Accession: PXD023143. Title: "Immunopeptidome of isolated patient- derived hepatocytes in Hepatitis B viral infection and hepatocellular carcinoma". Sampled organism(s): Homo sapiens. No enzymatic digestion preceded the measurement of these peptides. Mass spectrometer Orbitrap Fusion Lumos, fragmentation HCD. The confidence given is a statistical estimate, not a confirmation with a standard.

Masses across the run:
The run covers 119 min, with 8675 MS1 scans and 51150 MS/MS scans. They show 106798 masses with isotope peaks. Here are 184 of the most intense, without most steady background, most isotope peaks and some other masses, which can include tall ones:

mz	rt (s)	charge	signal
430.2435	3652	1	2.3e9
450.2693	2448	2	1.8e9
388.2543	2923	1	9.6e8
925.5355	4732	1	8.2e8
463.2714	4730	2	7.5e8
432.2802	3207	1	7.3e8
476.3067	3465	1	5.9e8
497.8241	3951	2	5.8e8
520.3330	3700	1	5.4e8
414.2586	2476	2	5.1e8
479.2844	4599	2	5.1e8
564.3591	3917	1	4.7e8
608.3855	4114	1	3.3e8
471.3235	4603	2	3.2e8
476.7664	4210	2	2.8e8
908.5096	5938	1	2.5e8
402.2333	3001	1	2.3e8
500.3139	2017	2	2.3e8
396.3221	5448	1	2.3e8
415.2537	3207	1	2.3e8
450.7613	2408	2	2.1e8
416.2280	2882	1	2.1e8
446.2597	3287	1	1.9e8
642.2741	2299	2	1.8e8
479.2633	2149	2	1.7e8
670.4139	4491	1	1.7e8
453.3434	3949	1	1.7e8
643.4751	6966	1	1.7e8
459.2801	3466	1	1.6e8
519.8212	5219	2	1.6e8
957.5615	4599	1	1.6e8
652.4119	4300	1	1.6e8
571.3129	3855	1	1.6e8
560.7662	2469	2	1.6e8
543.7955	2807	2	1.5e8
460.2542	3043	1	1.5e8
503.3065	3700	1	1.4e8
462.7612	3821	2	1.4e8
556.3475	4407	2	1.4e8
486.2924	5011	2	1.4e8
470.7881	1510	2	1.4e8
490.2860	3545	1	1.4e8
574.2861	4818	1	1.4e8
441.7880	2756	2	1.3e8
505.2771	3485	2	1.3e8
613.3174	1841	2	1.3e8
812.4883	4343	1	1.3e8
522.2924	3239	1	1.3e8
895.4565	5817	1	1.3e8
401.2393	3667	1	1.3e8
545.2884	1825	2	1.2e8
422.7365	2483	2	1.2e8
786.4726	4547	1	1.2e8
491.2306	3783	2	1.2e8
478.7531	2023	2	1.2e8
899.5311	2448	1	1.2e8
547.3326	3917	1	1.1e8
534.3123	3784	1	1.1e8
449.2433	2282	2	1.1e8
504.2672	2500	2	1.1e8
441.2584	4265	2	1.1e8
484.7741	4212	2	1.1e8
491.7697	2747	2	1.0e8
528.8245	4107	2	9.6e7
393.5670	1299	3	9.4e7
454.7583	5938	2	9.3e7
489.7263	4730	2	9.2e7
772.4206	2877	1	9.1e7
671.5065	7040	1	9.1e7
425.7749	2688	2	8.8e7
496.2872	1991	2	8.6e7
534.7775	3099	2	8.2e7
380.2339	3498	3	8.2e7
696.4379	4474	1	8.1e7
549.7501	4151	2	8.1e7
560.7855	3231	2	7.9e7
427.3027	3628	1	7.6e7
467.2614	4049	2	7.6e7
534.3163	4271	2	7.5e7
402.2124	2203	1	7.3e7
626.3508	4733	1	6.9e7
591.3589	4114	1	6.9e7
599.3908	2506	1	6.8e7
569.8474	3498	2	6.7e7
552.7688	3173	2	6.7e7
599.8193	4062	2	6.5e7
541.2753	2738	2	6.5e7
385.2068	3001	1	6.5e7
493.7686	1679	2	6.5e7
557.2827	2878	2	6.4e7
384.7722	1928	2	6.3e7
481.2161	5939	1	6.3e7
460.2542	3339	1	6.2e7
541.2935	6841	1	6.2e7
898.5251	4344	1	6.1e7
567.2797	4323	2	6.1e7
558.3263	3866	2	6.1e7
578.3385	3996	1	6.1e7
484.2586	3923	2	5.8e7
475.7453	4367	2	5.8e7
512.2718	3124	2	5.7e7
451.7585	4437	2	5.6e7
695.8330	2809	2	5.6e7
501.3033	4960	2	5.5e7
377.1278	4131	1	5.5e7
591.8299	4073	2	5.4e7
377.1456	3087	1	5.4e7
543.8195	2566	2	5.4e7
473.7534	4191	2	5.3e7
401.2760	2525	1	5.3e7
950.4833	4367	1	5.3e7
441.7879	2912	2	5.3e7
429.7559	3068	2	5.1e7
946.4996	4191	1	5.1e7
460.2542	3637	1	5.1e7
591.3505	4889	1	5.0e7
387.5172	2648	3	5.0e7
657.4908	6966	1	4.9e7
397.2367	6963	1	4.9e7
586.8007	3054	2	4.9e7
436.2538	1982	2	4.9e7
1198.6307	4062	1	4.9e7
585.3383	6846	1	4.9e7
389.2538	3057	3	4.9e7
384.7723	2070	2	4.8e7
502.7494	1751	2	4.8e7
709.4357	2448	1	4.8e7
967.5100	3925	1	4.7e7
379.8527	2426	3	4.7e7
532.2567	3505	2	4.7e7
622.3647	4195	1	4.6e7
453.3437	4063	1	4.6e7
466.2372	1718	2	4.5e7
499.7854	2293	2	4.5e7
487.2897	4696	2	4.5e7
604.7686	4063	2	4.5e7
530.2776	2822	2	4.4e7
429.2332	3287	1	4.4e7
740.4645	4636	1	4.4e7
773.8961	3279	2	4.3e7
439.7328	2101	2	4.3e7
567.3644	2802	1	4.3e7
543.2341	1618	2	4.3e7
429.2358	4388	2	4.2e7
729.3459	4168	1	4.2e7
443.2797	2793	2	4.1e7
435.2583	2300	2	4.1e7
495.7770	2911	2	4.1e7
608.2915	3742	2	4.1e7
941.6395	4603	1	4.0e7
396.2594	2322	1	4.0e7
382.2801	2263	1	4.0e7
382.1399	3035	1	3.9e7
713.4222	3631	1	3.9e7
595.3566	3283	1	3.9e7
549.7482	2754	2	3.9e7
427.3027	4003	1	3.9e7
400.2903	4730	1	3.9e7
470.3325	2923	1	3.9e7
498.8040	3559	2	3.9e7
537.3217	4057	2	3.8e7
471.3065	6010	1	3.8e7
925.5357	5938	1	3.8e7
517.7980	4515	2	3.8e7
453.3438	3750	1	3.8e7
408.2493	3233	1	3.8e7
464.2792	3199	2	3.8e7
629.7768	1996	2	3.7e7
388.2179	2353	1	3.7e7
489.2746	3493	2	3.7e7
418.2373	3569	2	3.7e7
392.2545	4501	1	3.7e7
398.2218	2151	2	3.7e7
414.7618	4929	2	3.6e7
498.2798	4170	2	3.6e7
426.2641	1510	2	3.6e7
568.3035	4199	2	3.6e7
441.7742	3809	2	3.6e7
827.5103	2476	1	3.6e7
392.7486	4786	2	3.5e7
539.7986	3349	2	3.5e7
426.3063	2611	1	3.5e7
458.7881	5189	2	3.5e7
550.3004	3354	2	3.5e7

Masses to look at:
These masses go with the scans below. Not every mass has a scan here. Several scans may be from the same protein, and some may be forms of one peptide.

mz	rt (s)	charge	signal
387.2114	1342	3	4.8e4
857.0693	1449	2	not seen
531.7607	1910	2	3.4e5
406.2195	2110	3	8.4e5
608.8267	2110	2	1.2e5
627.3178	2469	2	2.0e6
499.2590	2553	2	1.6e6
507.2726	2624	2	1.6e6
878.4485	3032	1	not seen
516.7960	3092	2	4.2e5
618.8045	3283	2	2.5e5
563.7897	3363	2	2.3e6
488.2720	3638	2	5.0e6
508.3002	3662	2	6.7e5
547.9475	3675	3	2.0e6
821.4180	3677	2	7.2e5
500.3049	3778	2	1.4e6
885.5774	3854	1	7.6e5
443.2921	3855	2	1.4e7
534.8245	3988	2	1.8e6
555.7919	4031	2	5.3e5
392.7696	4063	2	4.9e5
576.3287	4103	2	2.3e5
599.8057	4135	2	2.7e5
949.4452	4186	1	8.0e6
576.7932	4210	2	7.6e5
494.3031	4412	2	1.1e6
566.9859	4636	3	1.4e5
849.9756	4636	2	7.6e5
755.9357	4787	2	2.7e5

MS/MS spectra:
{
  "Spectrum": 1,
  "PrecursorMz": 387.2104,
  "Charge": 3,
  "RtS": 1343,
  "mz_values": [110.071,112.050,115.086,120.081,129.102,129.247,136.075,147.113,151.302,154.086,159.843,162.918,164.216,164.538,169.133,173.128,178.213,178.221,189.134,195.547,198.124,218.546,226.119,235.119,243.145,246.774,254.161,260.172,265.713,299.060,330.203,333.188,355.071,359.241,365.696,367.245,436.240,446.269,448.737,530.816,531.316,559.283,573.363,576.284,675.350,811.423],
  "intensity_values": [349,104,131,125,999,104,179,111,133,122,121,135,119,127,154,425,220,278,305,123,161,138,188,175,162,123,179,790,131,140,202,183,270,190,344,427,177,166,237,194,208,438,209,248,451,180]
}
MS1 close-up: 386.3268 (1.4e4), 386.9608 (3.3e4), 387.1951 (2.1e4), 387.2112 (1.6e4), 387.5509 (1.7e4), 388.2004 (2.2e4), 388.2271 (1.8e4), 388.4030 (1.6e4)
Candidates, best first: unknown

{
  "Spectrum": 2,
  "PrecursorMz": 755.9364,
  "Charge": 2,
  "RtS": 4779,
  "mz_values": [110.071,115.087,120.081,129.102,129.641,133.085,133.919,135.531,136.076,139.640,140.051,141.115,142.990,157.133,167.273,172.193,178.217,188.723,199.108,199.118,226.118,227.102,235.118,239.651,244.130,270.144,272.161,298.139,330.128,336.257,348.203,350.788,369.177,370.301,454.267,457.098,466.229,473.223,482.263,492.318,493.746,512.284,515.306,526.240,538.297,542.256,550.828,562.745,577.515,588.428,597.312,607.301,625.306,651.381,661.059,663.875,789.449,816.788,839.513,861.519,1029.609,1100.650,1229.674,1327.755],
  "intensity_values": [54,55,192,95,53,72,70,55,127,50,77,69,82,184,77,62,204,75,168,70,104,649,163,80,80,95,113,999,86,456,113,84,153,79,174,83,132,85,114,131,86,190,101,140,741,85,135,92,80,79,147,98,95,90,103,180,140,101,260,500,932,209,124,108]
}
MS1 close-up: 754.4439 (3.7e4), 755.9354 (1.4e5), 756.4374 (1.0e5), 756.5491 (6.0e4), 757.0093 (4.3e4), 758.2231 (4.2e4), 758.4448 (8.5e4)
Candidates, best first:
  ALPEAPAPLLPHITA (confidence 99%)
Source protein: Bcl-2-like protein 13 (BCL2L13, Q9BXK5)
Annotation:
110.071 → H immonium
157.133 → a(2)
298.139 → int. PEA
348.203 → int. LPH
369.177 → int. EAPA
454.267 → a(5)
466.229 → int. PEAPA
482.263 → b(5)
492.318 → int. PAPLL
515.306 → y(10)++
538.297 → y(5)
550.828 → y(11)++
651.381 → y(6)
663.875 → y(13)++
861.519 → y(8)
1029.609 → y(10)
1100.650 → y(11)
1229.674 → y(12)

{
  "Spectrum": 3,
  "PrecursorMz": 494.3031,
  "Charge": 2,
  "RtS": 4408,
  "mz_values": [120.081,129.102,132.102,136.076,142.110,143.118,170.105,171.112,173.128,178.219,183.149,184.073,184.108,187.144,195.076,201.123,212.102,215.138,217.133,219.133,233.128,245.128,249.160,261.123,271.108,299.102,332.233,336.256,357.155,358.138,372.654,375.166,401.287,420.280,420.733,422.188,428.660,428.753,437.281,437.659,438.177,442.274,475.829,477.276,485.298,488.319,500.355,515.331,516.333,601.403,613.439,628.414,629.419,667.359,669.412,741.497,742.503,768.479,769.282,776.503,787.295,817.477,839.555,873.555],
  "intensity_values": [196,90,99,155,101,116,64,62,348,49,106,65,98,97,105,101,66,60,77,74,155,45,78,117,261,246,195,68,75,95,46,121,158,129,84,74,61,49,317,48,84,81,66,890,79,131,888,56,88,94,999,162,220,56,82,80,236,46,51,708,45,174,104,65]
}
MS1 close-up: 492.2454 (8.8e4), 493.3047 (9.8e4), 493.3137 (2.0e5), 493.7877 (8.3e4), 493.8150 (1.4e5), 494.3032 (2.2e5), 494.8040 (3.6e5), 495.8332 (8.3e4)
Candidates, best first:
  NPYIVRLI (confidence 99%)
Source protein: Tyrosine-protein kinase ZAP-70 (ZAP70, P43403)
Annotation:
132.102 → y(1)
136.076 → Y immonium
184.108 → a(2)
195.076 → b(2)-NH3
212.102 → b(2)
233.128 → int. PY-CO
261.123 → int. PY
357.155 → b(3)-H2O
358.138 → b(3)-NH3
375.166 → b(3)
401.287 → y(3)
428.753 → b(7)++
437.281 → y(7)++
485.298 → prec-H2O++
500.355 → y(4)
613.439 → y(5)
776.503 → y(6)
873.555 → y(7)

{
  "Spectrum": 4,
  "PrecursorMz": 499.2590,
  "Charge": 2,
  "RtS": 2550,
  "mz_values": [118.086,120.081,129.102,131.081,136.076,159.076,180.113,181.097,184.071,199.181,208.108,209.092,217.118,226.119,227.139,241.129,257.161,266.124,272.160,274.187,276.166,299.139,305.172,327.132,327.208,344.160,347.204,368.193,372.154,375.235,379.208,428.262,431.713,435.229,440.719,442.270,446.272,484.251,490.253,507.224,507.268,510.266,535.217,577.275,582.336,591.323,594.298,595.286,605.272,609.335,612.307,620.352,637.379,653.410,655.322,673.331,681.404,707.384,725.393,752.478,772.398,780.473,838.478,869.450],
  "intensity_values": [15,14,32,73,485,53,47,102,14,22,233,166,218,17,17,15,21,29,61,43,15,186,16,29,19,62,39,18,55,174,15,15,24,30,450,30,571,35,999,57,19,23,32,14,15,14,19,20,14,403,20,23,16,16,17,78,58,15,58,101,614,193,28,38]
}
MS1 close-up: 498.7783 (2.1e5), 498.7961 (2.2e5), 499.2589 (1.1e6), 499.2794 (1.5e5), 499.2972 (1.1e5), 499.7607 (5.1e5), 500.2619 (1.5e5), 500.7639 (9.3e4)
Candidates, best first:
  QPYYATRV (confidence 99%)
Source protein: Tyrosine-protein phosphatase non-receptor type 6 (PTPN6, P29350)
Annotation:
118.086 → y(1)
136.076 → Y immonium
208.108 → b(2)-H2O
209.092 → b(2)-NH3
226.119 → b(2)
257.161 → y(2)-NH3
274.187 → y(2)
299.139 → int. YY-CO
305.172 → y(5)++
327.132 → int. YY
372.154 → b(3)-NH3
375.235 → y(3)
428.262 → y(4)-H2O
431.713 → b(7)-H2O++
435.229 → y(7)++
440.719 → b(7)++
446.272 → y(4)
490.253 → prec-H2O++
535.217 → b(4)-NH3
591.323 → y(5)-H2O
605.272 → b(5)-H2O
609.335 → y(5)
772.398 → y(6)
869.450 → y(7)

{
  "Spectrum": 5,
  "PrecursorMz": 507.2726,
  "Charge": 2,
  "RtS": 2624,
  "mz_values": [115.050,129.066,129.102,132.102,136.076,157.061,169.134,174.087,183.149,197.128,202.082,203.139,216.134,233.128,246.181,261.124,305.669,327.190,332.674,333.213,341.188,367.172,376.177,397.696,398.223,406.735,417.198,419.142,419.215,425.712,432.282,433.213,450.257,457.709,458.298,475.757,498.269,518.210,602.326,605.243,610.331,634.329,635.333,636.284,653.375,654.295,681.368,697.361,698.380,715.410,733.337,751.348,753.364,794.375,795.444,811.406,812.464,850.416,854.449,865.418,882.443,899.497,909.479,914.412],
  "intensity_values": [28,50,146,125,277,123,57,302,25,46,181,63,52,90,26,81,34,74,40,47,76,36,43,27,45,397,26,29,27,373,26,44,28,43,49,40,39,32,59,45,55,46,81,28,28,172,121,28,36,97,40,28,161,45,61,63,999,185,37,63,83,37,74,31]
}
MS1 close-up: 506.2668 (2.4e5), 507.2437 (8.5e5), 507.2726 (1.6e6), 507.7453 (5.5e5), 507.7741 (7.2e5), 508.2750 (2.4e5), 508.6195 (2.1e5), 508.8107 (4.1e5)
Candidates, best first:
  NSPLRENAL (confidence 99%)
Source protein: Teashirt homolog 3 (TSHZ3, Q63HK5)
Annotation:
132.102 → y(1)
174.087 → a(2)
202.082 → b(2)
203.139 → y(2)
397.696 → b(7)-NH3++
398.223 → y(7)-NH3++
406.735 → y(7)++
433.213 → b(8)-NH3++
498.269 → prec-H2O++
602.326 → y(5)
610.331 → int. PLREN
681.368 → int. PLRENA
697.361 → b(6)
698.380 → y(6)-NH3
715.410 → y(6)
794.375 → b(7)-NH3
811.406 → b(7)
812.464 → y(7)
854.449 → a(8)
865.418 → b(8)-NH3
882.443 → b(8)
899.497 → y(8)

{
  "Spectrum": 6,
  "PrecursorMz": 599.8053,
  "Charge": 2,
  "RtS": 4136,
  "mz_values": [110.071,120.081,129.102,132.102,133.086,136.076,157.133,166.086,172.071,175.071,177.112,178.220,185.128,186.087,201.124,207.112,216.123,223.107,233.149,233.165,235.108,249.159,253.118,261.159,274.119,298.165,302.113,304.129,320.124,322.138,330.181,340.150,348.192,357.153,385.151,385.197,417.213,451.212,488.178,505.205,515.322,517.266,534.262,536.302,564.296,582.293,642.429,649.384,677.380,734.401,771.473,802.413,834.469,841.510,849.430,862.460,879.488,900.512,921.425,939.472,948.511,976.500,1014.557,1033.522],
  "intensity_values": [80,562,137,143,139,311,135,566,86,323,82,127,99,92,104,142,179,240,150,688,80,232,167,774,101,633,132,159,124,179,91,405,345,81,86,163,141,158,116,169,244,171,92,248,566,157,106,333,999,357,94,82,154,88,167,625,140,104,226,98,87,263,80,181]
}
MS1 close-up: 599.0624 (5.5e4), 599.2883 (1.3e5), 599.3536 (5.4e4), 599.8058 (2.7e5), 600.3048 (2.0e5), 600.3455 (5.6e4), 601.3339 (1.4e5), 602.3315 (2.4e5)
Candidates, best first:
  RYMILGQNGF (confidence 99%)
Source protein: Phosphoglucomutase-like protein 5 (PGM5, Q15124)
Annotation:
120.081 → F immonium
136.076 → Y immonium
166.086 → y(1)
223.107 → y(2)
320.124 → y(3)-NH3
357.153 → int. GQNG
451.212 → b(3)
505.205 → y(5)-NH3
517.266 → b(9)++
536.302 → a(4)
564.296 → b(4)
649.384 → a(5)
677.380 → b(5)
734.401 → b(6)
834.469 → a(7)
862.460 → b(7)
948.511 → a(8)
976.500 → b(8)
1033.522 → b(9)

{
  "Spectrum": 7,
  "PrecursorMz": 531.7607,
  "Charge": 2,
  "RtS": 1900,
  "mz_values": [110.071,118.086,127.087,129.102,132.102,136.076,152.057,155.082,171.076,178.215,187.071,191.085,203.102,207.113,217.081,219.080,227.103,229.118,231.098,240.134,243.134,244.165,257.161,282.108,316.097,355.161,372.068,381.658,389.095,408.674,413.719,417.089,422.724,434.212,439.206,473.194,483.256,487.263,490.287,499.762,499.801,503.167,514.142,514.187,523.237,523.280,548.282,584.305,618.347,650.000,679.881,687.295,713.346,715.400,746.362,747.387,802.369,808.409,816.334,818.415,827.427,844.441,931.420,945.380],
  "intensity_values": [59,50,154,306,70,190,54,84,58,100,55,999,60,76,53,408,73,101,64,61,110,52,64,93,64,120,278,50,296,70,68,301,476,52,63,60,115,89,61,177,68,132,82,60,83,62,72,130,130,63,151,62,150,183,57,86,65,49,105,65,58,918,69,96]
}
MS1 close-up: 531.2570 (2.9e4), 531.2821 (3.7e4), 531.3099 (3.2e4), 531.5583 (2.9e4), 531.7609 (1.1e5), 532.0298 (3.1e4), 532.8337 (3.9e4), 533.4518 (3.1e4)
Candidates, best first:
  M(+15.99)APEQKTEL (confidence 99%)
Source protein: Polyamine-transporting ATPase 13A2 (ATP13A2, Q9NQ11)
Annotation:
132.102 → y(1)
155.082 → b(2)-CH4SO
191.085 → a(2)
203.102 → int. TE-CO
219.080 → b(2)
227.103 → int. PE
231.098 → int. TE
243.134 → y(2)-H2O
257.161 → int. QK
355.161 → int. PEQ
413.719 → y(7)-H2O++
422.724 → y(7)++
483.256 → int. PEQK
490.287 → y(4)
499.762 → prec-CH4SO++
584.305 → int. PEQKT
618.347 → y(5)
713.346 → int. PEQKTE
747.387 → y(6)
802.369 → b(7)
844.441 → y(7)
931.420 → b(8)

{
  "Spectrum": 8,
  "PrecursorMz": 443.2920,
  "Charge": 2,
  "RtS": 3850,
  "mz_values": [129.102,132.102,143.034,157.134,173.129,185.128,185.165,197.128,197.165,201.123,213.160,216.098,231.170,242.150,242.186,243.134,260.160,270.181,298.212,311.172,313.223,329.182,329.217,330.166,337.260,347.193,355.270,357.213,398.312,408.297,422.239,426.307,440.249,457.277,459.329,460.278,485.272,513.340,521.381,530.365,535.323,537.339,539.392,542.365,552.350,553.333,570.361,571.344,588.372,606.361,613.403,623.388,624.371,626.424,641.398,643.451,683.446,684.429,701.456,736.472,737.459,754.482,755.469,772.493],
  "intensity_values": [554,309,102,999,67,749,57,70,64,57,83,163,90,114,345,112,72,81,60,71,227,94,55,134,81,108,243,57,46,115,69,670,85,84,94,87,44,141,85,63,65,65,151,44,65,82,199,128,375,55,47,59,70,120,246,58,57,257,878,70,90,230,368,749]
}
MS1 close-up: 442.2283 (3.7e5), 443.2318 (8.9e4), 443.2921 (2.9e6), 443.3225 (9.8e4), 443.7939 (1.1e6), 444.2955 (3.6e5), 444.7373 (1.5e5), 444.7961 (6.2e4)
Candidates, best first:
  IALKISQI (confidence 99%)
Source protein: Phosphoglucomutase-like protein 5 (PGM5, Q15124)
Annotation:
132.102 → y(1)
157.134 → a(2)
173.129 → int. IS-CO
185.128 → b(2)
201.123 → int. IS
216.098 → int. SQ
242.150 → y(2)-H2O
242.186 → int. LK
243.134 → y(2)-NH3
260.160 → y(2)
298.212 → b(3)
313.223 → int. ALK
329.182 → y(3)-H2O
329.217 → int. KIS
330.166 → y(3)-NH3
347.193 → y(3)
355.270 → int. LKI
398.312 → a(4)
408.297 → b(4)-H2O
426.307 → b(4)
457.277 → int. KISQ
460.278 → y(4)
521.381 → b(5)-H2O
539.392 → b(5)
570.361 → y(5)-H2O
571.344 → y(5)-NH3
588.372 → y(5)
626.424 → b(6)
683.446 → y(6)-H2O
684.429 → y(6)-NH3
701.456 → y(6)
736.472 → b(7)-H2O
737.459 → b(7)-NH3
754.482 → b(7)
755.469 → y(7)-NH3
772.493 → y(7)

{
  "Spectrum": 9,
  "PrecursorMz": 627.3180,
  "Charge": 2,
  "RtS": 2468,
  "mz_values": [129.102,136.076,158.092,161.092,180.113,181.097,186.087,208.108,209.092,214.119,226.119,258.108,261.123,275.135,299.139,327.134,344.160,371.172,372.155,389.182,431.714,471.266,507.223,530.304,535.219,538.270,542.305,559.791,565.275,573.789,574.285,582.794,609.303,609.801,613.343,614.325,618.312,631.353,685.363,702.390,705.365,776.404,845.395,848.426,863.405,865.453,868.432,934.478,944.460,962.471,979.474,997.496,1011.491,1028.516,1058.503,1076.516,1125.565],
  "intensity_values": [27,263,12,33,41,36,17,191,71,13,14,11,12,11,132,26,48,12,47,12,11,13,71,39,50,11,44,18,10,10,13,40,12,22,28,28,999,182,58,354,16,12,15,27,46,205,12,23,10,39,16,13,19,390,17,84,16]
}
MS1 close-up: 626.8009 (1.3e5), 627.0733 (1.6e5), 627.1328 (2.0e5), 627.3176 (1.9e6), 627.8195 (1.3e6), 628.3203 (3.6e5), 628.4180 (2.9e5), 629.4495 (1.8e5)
Against scan 4, the neutral mass is about 256.12 Da heavier. The peaks in common include scan 4's b(2). Shifted by that mass: that scan's y(2) to 530.304 (y(5) here), y(3) to 631.353 (y(6) here), y(4) to 702.390 (y(7) here), y(5) to 865.453 (y(8) here), y(6) to 1028.516 (y(9) here).
Candidates, best first:
  QPYYATRVNAA (confidence 99%)
Source protein: Tyrosine-protein phosphatase non-receptor type 6 (PTPN6, P29350)
Annotation:
136.076 → Y immonium
158.092 → int. NA-CO
161.092 → y(2)
186.087 → int. NA
208.108 → b(2)-H2O
209.092 → b(2)-NH3
214.119 → int. VN
226.119 → b(2)
258.108 → y(3)-NH3
261.123 → int. PY
275.135 → y(3)
299.139 → int. YY-CO
327.134 → int. YY
371.172 → b(3)-H2O
372.155 → b(3)-NH3
389.182 → b(3)
431.714 → b(7)-H2O++
471.266 → int. TRVN
530.304 → y(5)
535.219 → b(4)-NH3
538.270 → b(9)-H2O++
573.789 → b(10)-H2O++
574.285 → b(10)-NH3++
582.794 → b(10)++
613.343 → y(6)-H2O
614.325 → y(6)-NH3
618.312 → prec-H2O++
631.353 → y(6)
685.363 → y(7)-NH3
702.390 → y(7)
848.426 → y(8)-NH3
863.405 → b(7)-NH3
865.453 → y(8)
962.471 → b(8)-NH3
1011.491 → y(9)-NH3
1028.516 → y(9)
1076.516 → b(9)-NH3
1125.565 → y(10)

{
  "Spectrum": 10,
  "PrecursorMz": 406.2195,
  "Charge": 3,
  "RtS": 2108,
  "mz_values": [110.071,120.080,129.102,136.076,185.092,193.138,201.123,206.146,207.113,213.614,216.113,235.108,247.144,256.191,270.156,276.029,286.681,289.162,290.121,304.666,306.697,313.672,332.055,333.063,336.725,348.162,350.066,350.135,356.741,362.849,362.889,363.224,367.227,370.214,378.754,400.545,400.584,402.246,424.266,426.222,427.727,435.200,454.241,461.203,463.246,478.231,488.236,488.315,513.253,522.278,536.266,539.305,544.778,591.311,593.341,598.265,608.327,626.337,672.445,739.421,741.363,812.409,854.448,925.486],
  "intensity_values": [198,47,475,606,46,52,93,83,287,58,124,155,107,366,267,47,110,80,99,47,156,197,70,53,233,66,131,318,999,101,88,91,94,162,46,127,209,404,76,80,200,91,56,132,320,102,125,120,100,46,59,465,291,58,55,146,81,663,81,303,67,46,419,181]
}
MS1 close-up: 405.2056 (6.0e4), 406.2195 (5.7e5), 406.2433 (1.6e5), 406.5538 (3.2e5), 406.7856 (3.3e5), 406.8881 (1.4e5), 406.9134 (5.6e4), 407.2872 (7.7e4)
Candidates, best first:
  KYADLSHNRL (confidence 99%)
Source protein: Arginine--tRNA ligase, cytoplasmic (RARS1, P54136)
Annotation:
110.071 → H immonium
136.076 → Y immonium
201.123 → int. LS
207.113 → int. YA-CO
235.108 → int. YA
270.156 → y(4)++
304.666 → y(5)-H2O++
313.672 → y(5)++
350.135 → int. YAD
370.214 → y(6)++
400.545 → prec-NH3+++
402.246 → y(3)
427.727 → y(7)++
454.241 → y(8)-H2O++
461.203 → b(4)-NH3
463.246 → y(8)++
478.231 → b(4)
522.278 → y(4)-NH3
536.266 → y(9)-NH3++
539.305 → y(4)
544.778 → y(9)++
591.311 → b(5)
608.327 → y(5)-H2O
626.337 → y(5)
739.421 → y(6)
854.448 → y(7)
925.486 → y(8)

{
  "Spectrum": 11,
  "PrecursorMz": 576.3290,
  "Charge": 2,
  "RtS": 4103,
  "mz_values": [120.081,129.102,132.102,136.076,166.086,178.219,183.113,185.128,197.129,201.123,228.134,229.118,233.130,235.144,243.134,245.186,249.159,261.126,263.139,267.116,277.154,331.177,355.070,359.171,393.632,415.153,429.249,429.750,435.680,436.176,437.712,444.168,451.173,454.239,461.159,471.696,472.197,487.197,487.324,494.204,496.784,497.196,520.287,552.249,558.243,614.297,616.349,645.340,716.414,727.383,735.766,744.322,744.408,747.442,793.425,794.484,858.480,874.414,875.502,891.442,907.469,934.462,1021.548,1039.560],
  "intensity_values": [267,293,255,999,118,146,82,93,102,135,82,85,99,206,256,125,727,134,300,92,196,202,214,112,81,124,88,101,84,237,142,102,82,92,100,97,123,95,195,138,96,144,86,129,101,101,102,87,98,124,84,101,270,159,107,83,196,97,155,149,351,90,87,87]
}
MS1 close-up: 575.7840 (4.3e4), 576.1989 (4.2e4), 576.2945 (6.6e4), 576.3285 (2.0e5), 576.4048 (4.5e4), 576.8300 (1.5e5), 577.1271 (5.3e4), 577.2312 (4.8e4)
Candidates, best first:
  IYQM(+15.99)LKNLL (confidence 99%)
Source protein: Ubiquitin conjugation factor E4 A (UBE4A, Q14139)
Annotation:
132.102 → y(1)
136.076 → Y immonium
245.186 → y(2)
249.159 → a(2)
277.154 → b(2)
454.239 → b(7)++
487.324 → y(4)
552.249 → b(4)
747.442 → y(6)
793.425 → b(6)
858.480 → y(7)-NH3
875.502 → y(7)
907.469 → b(7)

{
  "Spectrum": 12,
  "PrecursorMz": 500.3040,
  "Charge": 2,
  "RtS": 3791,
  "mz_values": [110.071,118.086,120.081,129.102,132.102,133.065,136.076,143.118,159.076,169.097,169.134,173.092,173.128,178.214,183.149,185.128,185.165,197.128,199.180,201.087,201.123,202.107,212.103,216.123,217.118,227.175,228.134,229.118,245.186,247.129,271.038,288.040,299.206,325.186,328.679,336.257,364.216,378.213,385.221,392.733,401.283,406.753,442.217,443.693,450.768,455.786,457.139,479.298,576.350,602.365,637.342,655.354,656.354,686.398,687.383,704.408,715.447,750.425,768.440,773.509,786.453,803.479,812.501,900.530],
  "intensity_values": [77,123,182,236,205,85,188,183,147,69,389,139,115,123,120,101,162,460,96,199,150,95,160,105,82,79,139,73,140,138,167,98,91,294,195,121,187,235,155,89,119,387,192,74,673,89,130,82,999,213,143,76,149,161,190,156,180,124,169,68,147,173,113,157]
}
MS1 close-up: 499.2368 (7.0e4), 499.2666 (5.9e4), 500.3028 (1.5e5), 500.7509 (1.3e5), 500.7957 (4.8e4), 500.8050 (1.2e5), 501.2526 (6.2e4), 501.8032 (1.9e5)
Candidates, best first:
  VPVQPPHLI (confidence 99%)
Source protein: Peroxisomal membrane protein PEX14 (PEX14, O75381)
Annotation:
110.071 → H immonium
132.102 → y(1)
169.134 → a(2)
197.128 → b(2)
227.175 → y(2)-H2O
245.186 → y(2)
325.186 → int. PVQ
378.213 → b(7)++
450.768 → y(8)++
479.298 → y(4)
576.350 → y(5)
656.354 → int. PVQPPH
687.383 → y(6)-NH3
704.408 → y(6)
786.453 → y(7)-NH3
803.479 → y(7)
900.530 → y(8)

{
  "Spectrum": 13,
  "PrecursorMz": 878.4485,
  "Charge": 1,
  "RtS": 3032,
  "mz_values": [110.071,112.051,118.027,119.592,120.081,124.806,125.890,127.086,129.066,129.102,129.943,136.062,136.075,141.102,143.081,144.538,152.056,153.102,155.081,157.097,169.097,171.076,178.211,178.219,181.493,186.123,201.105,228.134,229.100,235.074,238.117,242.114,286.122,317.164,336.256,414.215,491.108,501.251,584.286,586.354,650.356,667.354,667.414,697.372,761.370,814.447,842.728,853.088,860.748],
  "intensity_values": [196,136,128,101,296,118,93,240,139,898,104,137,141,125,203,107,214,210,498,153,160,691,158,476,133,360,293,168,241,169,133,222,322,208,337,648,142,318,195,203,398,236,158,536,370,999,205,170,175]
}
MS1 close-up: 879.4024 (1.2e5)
Candidates, best first:
  PMGKSM(+15.99)LV (confidence 99%)
Source protein: Insulin-like growth factor 2 (IGF2, P01344)
Annotation:
201.105 → a(2)
229.100 → b(2)
286.122 → b(3)
414.215 → b(4)
501.251 → b(5)
584.286 → b(6)-CH4SO
586.354 → y(6)-CH4SO
650.356 → y(6)
697.372 → b(7)-CH4SO
761.370 → b(7)
814.447 → prec-CH4SO

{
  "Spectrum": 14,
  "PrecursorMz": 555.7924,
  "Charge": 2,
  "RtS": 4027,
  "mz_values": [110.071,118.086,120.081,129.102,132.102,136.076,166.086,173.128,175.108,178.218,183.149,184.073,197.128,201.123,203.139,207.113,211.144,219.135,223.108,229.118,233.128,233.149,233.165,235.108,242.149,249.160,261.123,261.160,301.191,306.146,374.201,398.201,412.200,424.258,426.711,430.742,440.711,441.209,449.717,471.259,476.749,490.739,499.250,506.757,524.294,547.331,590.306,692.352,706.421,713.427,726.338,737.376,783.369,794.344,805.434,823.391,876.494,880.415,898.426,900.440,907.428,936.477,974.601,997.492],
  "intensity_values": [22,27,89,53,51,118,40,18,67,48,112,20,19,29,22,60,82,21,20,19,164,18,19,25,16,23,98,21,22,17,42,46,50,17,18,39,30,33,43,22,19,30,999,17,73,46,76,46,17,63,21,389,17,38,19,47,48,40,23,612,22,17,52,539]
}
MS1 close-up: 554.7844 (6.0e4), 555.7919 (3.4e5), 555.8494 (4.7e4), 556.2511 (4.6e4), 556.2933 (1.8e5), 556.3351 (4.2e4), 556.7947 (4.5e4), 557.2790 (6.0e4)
Candidates, best first:
  IPYFRQMGV (confidence 99%)
Source protein: Phosphoglucomutase-like protein 5 (PGM5, Q15124)
Annotation:
118.086 → y(1)
120.081 → F immonium
136.076 → Y immonium
175.108 → y(2)
183.149 → a(2)
211.144 → b(2)
233.128 → int. PY-CO
261.123 → int. PY
306.146 → y(3)
490.739 → y(8)-NH3++
499.250 → y(8)++
590.306 → y(5)
692.352 → int. PYFRQ
737.376 → y(6)
805.434 → b(6)
823.391 → int. PYFRQM
900.440 → y(7)
936.477 → b(7)
997.492 → y(8)

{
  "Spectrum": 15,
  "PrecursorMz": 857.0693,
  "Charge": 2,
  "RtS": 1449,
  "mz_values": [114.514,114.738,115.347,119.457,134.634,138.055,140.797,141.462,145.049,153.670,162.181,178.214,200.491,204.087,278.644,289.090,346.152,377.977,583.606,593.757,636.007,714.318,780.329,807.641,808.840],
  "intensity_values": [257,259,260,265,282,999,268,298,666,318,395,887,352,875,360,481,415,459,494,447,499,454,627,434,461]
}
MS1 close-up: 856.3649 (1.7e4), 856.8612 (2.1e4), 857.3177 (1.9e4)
Candidates, best first: no confident match

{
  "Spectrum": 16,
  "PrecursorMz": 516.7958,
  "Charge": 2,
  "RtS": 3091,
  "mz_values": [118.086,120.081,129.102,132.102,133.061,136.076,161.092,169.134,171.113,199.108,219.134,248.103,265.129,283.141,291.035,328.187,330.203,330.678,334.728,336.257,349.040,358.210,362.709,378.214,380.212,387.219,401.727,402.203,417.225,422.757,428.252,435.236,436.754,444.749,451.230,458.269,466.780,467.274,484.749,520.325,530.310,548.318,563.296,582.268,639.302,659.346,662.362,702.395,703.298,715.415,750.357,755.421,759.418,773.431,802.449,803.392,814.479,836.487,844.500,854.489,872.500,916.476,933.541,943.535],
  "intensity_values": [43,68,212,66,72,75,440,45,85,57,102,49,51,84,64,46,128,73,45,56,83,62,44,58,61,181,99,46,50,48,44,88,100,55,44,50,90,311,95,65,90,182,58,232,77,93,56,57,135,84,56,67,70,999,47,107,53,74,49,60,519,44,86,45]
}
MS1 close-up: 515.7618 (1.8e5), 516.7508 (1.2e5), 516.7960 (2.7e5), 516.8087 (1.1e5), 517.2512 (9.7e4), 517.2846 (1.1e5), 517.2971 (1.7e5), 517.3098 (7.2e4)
Candidates, best first:
  IPHSLPGAVAA (confidence 99%)
Source protein: Nuclear receptor subfamily 2 group F member 6 (NR2F6, P10588)
Annotation:
161.092 → y(2)
171.113 → int. AV
378.214 → b(8)-H2O++
387.219 → b(8)++
417.225 → b(4)-H2O
435.236 → b(4)
436.754 → b(9)++
520.325 → a(5)
530.310 → b(5)-H2O
548.318 → b(5)
702.395 → b(7)
755.421 → b(8)-H2O
773.431 → b(8)
844.500 → a(9)
854.489 → b(9)-H2O
872.500 → b(9)
943.535 → b(10)
Likely co-fragmented peptide: VPKKFDVSI, charge 2, m/z 516.81; its peaks: y(1) 132.102, y(2) 219.134, b(6) 715.415, b(7) 814.479, y(7) 836.487, y(8) 933.541

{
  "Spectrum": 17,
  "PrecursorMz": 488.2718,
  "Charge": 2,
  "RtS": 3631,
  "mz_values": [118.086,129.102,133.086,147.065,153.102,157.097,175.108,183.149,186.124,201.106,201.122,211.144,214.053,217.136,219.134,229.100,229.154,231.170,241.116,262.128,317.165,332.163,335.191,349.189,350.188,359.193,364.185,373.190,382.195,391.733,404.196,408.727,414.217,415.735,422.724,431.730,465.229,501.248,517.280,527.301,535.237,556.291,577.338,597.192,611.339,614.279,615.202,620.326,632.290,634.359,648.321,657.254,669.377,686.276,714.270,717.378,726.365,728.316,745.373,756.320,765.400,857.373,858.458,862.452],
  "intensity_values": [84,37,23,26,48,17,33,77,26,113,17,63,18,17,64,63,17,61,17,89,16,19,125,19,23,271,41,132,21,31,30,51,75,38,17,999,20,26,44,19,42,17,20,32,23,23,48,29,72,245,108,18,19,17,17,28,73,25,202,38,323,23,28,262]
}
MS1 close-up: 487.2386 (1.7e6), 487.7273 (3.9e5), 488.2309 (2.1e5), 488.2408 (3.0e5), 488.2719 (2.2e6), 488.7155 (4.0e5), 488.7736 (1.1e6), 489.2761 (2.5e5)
Candidates, best first:
  IPMGKSMLV (confidence 99%)
Source protein: Insulin-like growth factor 2 (IGF2, P01344)
Annotation:
118.086 → y(1)
183.149 → a(2)
186.124 → int. GK
201.106 → int. PM-CO
211.144 → b(2)
229.100 → int. PM
231.170 → y(2)
317.165 → int. MGK
332.163 → int. SML
364.185 → b(7)-H2O++
373.190 → b(7)++
404.196 → int. MGKS
414.217 → int. PMGK
422.724 → y(8)-H2O++
431.730 → y(8)++
501.248 → int. PMGKS
527.301 → b(5)
577.338 → y(5)
632.290 → int. PMGKSM
634.359 → y(6)
717.378 → a(7)
745.373 → b(7)
765.400 → y(7)
858.458 → b(8)
862.452 → y(8)

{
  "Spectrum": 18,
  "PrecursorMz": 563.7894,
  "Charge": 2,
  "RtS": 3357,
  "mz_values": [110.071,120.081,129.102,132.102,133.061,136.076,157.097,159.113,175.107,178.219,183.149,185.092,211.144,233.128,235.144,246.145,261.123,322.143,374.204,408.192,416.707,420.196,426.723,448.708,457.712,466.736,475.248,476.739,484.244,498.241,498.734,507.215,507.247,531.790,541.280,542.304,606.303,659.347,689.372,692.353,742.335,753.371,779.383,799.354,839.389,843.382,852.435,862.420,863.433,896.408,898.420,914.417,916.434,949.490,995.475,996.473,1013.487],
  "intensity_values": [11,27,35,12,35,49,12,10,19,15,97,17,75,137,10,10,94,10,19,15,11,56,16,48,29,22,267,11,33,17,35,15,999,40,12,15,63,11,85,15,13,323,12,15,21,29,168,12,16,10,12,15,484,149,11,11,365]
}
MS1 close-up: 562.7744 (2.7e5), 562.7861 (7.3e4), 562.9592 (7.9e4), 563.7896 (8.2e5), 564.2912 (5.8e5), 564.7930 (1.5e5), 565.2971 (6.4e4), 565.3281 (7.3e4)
Against scan 14, this peptide measures about 15.99 Da heavier. Shared peaks include scan 14's b(2) and y(2). Moved by the same mass: scan 14's y(3) to 322.143, y(5) to 606.303, y(6) to 753.371, y(7) to 916.434, y(8) to 1013.487.
Candidates, best first:
  IPYFRQM(+15.99)GV (confidence 99%)
Source protein: Phosphoglucomutase-like protein 5 (PGM5, Q15124)
Annotation:
120.081 → F immonium
136.076 → Y immonium
157.097 → y(2)-H2O
175.107 → y(2)
183.149 → a(2)
211.144 → b(2)
233.128 → int. PY-CO
261.123 → int. PY
322.143 → y(3)
374.204 → b(3)
408.192 → int. PYF
475.248 → y(8)-CH4SO++
476.739 → b(7)++
498.734 → y(8)-NH3++
507.247 → y(8)++
531.790 → prec-CH4SO++
542.304 → y(5)-CH4SO
606.303 → y(5)
689.372 → y(6)-CH4SO
692.353 → int. PYFRQ
753.371 → y(6)
839.389 → int. PYFRQM(+15.99)
852.435 → y(7)-CH4SO
916.434 → y(7)
949.490 → y(8)-CH4SO
1013.487 → y(8)

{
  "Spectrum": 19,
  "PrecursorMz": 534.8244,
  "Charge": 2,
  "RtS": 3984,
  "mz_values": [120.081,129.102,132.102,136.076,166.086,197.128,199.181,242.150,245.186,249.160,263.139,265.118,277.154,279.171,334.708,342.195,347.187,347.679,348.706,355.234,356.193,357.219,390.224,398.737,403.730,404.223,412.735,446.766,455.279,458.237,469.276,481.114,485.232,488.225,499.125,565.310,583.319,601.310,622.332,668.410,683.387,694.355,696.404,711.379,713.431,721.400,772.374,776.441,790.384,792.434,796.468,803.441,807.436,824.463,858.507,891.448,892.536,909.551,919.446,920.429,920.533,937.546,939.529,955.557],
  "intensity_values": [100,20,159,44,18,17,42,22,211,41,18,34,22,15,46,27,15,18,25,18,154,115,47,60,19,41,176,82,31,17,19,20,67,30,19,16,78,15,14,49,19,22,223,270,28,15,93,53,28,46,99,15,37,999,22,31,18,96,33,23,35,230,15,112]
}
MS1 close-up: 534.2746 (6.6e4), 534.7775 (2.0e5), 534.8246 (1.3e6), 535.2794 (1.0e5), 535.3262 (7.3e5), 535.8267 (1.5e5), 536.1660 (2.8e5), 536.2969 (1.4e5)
Candidates, best first:
  IPRESLQLI (confidence 99%)
Source protein: Tyrosine-protein kinase Fyn (FYN, P06241)
Annotation:
132.102 → y(1)
242.150 → int. LQ
245.186 → y(2)
348.706 → b(6)++
355.234 → y(3)-H2O
403.730 → b(7)-H2O++
404.223 → b(7)-NH3++
412.735 → b(7)++
469.276 → b(8)++
565.310 → b(5)-H2O
583.319 → b(5)
668.410 → a(6)
696.404 → b(6)
711.379 → int. PRESLQ
796.468 → a(7)
807.436 → b(7)-NH3
824.463 → b(7)
858.507 → y(7)
909.551 → a(8)
937.546 → b(8)
955.557 → y(8)

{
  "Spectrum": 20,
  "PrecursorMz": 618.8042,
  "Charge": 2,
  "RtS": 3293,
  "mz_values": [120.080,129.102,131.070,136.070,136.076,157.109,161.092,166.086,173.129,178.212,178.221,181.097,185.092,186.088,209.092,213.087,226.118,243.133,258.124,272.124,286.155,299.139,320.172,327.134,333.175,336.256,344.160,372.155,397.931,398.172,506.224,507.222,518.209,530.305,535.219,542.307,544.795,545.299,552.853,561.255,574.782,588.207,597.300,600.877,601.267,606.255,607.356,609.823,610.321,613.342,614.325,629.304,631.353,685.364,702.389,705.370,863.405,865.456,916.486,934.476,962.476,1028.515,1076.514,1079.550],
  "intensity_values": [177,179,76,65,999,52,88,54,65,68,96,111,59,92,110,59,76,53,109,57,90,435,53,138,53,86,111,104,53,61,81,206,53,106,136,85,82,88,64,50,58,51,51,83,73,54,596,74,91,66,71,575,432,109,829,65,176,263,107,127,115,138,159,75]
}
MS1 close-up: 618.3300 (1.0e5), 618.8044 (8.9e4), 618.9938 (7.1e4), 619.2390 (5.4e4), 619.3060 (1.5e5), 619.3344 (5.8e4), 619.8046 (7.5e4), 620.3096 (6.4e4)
Relative to scan 9, the neutral mass is about 17.03 Da lighter. The peaks in common include scan 9's y(2), y(5), y(6), y(7), y(8) and y(9). Moved by the same mass: that scan's b(2) to 209.092, b(3) to 372.155.
Candidates, best first:
  (-17.03)-QPYYATRVNAA (confidence 99%)
Source protein: Tyrosine-protein phosphatase non-receptor type 6 (PTPN6, P29350)
Annotation:
136.076 → Y immonium
161.092 → y(2)
181.097 → a(2)
186.088 → int. NA
209.092 → b(2)
299.139 → int. YY-CO
327.134 → int. YY
344.160 → a(3)
372.155 → b(3)
398.172 → int. YYA
507.222 → a(4)
530.305 → y(5)
535.219 → b(4)
606.255 → b(5)
613.342 → y(6)-H2O
614.325 → y(6)-NH3
631.353 → y(6)
685.364 → y(7)-NH3
702.389 → y(7)
863.405 → b(7)
865.456 → y(8)
934.476 → a(8)
962.476 → b(8)
1028.515 → y(9)
1076.514 → b(9)
Likely co-fragmented peptide: RYPPDIRATF, charge 2, m/z 618.33; its peaks: y(1) 166.086, b(2) 320.172, y(5) 607.356, b(5) 629.304, y(8) 916.486, y(9) 1079.550

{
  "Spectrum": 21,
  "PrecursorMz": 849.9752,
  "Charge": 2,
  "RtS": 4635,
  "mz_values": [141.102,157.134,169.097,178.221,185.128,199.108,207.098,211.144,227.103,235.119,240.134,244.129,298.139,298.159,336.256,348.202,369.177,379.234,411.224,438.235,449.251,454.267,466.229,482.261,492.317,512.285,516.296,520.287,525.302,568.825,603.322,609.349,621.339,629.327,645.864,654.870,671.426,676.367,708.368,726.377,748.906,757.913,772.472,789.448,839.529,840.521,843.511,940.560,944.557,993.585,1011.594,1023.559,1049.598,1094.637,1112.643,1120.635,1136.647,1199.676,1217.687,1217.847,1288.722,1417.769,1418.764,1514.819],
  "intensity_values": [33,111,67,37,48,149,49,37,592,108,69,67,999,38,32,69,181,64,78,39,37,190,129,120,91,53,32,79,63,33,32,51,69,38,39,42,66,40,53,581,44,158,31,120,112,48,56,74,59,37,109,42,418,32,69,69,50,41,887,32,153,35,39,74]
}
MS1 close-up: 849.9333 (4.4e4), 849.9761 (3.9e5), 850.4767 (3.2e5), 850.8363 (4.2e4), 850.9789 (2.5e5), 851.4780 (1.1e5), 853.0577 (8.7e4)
Against scan 2, the neutral mass is about 188.08 Da heavier. The peaks in common include that scan's b(5). Moved by the same mass, divided by the ion's charge: scan 2's y(5) to 726.377 (y(7) here), y(8) to 1049.598 (y(10) here), y(10) to 1217.687 (y(12) here), y(10)++ to 609.349 (y(12)++ here), y(11) to 1288.722 (y(13) here).
Candidates, best first:
  ALPEAPAPLLPHITATS (confidence 99%)
Source protein: Bcl-2-like protein 13 (BCL2L13, Q9BXK5)
Annotation:
141.102 → int. AP-CO
157.134 → a(2)
169.097 → int. AP
185.128 → b(2)
199.108 → int. PE-CO
207.098 → y(2)
211.144 → int. LP
227.103 → int. PE
235.119 → int. PH
240.134 → int. APA
298.139 → int. PEA
348.202 → int. LPH
369.177 → int. EAPA
379.234 → int. PAPL
411.224 → b(4)
449.251 → int. PHIT
454.267 → a(5)
466.229 → int. PEAPA
482.261 → b(5)
492.317 → int. PAPLL
516.296 → y(10)-H2O++
520.287 → int. PHITA
525.302 → y(10)++
609.349 → y(12)++
621.339 → int. PHITAT
629.327 → y(6)
671.426 → int. PLLPHI
708.368 → y(7)-H2O
726.377 → y(7)
748.906 → y(15)-H2O++
757.913 → y(15)++
1049.598 → y(10)
1120.635 → y(11)
1199.676 → y(12)-H2O
1217.687 → y(12)
1288.722 → y(13)
1417.769 → y(14)
1418.764 → y(14) M+1
1514.819 → y(15)

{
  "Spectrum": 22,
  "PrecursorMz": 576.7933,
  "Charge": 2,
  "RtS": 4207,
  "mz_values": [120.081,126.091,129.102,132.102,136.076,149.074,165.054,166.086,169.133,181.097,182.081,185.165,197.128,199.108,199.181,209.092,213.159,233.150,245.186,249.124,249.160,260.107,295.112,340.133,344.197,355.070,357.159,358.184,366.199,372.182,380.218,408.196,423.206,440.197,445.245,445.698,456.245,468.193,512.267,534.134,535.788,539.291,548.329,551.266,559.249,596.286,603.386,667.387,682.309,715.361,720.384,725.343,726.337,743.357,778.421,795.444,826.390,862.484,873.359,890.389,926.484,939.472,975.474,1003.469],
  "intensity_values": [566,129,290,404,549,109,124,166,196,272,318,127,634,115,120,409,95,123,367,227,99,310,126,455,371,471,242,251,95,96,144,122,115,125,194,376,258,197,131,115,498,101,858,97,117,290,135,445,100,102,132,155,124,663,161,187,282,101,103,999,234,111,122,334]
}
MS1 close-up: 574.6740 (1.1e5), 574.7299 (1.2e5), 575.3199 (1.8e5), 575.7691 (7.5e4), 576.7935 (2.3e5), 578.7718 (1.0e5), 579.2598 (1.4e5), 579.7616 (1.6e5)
Candidates, best first:
  EPMQKFM(+15.99)LI (confidence 99%)
Source protein: Mitogen-activated protein kinase kinase kinase kinase 3 (MAP4K3, Q8IVH8) (or a close relative)
Annotation:
120.081 → F immonium
132.102 → y(1)
199.108 → a(2)
209.092 → b(2)-H2O
245.186 → y(2)
260.107 → int. MQ
295.112 → int. FM(+15.99)
340.133 → b(3)-H2O
357.159 → int. PMQ
372.182 → b(6)-H2O++
408.196 → int. FM(+15.99)L
423.206 → int. KFM(+15.99)
445.698 → b(7)-H2O++
468.193 → b(4)-H2O
512.267 → y(8)++
539.291 → y(4)
551.266 → int. QKFM(+15.99)
596.286 → b(5)-H2O
603.386 → y(5)-CH4SO
667.387 → y(5)
743.357 → b(6)-H2O
778.421 → y(6)-NH3
795.444 → y(6)
862.484 → y(7)-CH4SO
890.389 → b(7)-H2O
926.484 → y(7)
1003.469 → b(8)-H2O

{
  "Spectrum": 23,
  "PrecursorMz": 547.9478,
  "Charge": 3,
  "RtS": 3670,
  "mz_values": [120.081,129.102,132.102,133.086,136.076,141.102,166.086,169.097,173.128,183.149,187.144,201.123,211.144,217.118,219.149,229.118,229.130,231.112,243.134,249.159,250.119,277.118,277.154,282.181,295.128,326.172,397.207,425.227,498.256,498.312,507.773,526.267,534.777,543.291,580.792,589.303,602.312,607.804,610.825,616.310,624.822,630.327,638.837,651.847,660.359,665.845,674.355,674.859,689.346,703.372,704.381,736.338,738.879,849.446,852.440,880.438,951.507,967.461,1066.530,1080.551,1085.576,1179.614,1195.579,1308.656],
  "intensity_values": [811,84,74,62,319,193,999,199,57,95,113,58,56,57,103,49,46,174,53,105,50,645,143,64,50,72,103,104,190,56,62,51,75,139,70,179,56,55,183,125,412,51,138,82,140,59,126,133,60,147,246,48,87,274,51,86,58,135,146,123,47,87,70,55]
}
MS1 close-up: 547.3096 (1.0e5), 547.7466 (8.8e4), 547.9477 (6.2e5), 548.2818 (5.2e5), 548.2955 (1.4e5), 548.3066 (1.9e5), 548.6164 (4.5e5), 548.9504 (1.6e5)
Candidates, best first:
  APIDKKGNFNYVEF (confidence 99%)
Source protein: Myosin regulatory light polypeptide 9 (MYL9, P24844)
Annotation:
120.081 → F immonium
136.076 → Y immonium
141.102 → a(2)
166.086 → y(1)
169.097 → b(2)
183.149 → int. PI-CO
201.123 → int. ID-CO
211.144 → int. PI
229.118 → int. ID
277.118 → y(2)-H2O
282.181 → b(3)
295.128 → y(2)
326.172 → int. PID
397.207 → b(4)
534.777 → b(10)-NH3++
543.291 → b(10)++
616.310 → b(11)-NH3++
624.822 → b(11)++
665.845 → b(12)-NH3++
674.355 → b(12)++
674.859 → b(12)++ M+1
738.879 → b(13)++
1085.576 → b(10)

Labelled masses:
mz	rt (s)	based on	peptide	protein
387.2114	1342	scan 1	unassigned	-
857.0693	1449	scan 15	unassigned	-
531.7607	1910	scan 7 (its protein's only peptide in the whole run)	M(+15.99)APEQKTEL	ATP13A2 (rests on one peptide)
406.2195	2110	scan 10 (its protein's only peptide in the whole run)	KYADLSHNRL	RARS1 (rests on one peptide)
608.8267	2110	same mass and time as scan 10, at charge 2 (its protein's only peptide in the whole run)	KYADLSHNRL	RARS1 (rests on one peptide)
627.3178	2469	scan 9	QPYYATRVNAA	PTPN6
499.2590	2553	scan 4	QPYYATRV	PTPN6
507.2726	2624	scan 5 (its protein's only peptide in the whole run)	NSPLRENAL	TSHZ3 (rests on one peptide)
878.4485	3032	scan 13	PMGKSM(+15.99)LV	IGF2
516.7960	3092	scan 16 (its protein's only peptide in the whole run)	IPHSLPGAVAA	NR2F6 (rests on one peptide)
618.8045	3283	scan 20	(-17.03)-QPYYATRVNAA	PTPN6
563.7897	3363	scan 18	IPYFRQM(+15.99)GV	PGM5
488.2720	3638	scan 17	IPMGKSMLV	IGF2
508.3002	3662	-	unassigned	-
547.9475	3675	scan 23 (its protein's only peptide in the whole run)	APIDKKGNFNYVEF	MYL9 (rests on one peptide)
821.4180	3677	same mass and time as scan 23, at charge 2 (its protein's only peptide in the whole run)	APIDKKGNFNYVEF	MYL9 (rests on one peptide)
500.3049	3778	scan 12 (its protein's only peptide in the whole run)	VPVQPPHLI	PEX14 (rests on one peptide)
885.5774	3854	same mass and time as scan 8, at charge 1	IALKISQI	PGM5
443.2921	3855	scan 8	IALKISQI	PGM5
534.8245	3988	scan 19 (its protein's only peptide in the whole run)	IPRESLQLI	FYN (rests on one peptide)
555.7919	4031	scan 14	IPYFRQMGV	PGM5
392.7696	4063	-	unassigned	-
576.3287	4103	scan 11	IYQM(+15.99)LKNLL	UBE4A
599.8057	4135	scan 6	RYMILGQNGF	PGM5
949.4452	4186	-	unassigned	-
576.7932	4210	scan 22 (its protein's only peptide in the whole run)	EPMQKFM(+15.99)LI	MAP4K3 (or a close relative) (rests on one peptide)
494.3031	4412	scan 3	NPYIVRLI	ZAP70
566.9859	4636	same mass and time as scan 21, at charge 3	ALPEAPAPLLPHITATS	BCL2L13
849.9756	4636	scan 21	ALPEAPAPLLPHITATS	BCL2L13
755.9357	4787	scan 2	ALPEAPAPLLPHITA	BCL2L13

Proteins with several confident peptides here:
- Scans 2 and 21: 2 peptides of Bcl-2-like protein 13 (BCL2L13, Q9BXK5). These scans cover residues 337-353 of its 485 residues.
- Scans 4, 9 and 20: 2 peptides of Tyrosine-protein phosphatase non-receptor type 6 (PTPN6, P29350). These scans cover residues 211-221 of its 595 residues.
- Scans 6, 8, 14 and 18: 3 peptides of Phosphoglucomutase-like protein 5 (PGM5, Q15124). These scans cover residues 298-307, 325-333 and 547-554 of its 567 residues.
- Scans 13 and 17: 2 peptides of Insulin-like growth factor 2 (IGF2, P01344). These scans cover residues 3-11 of its 180 residues.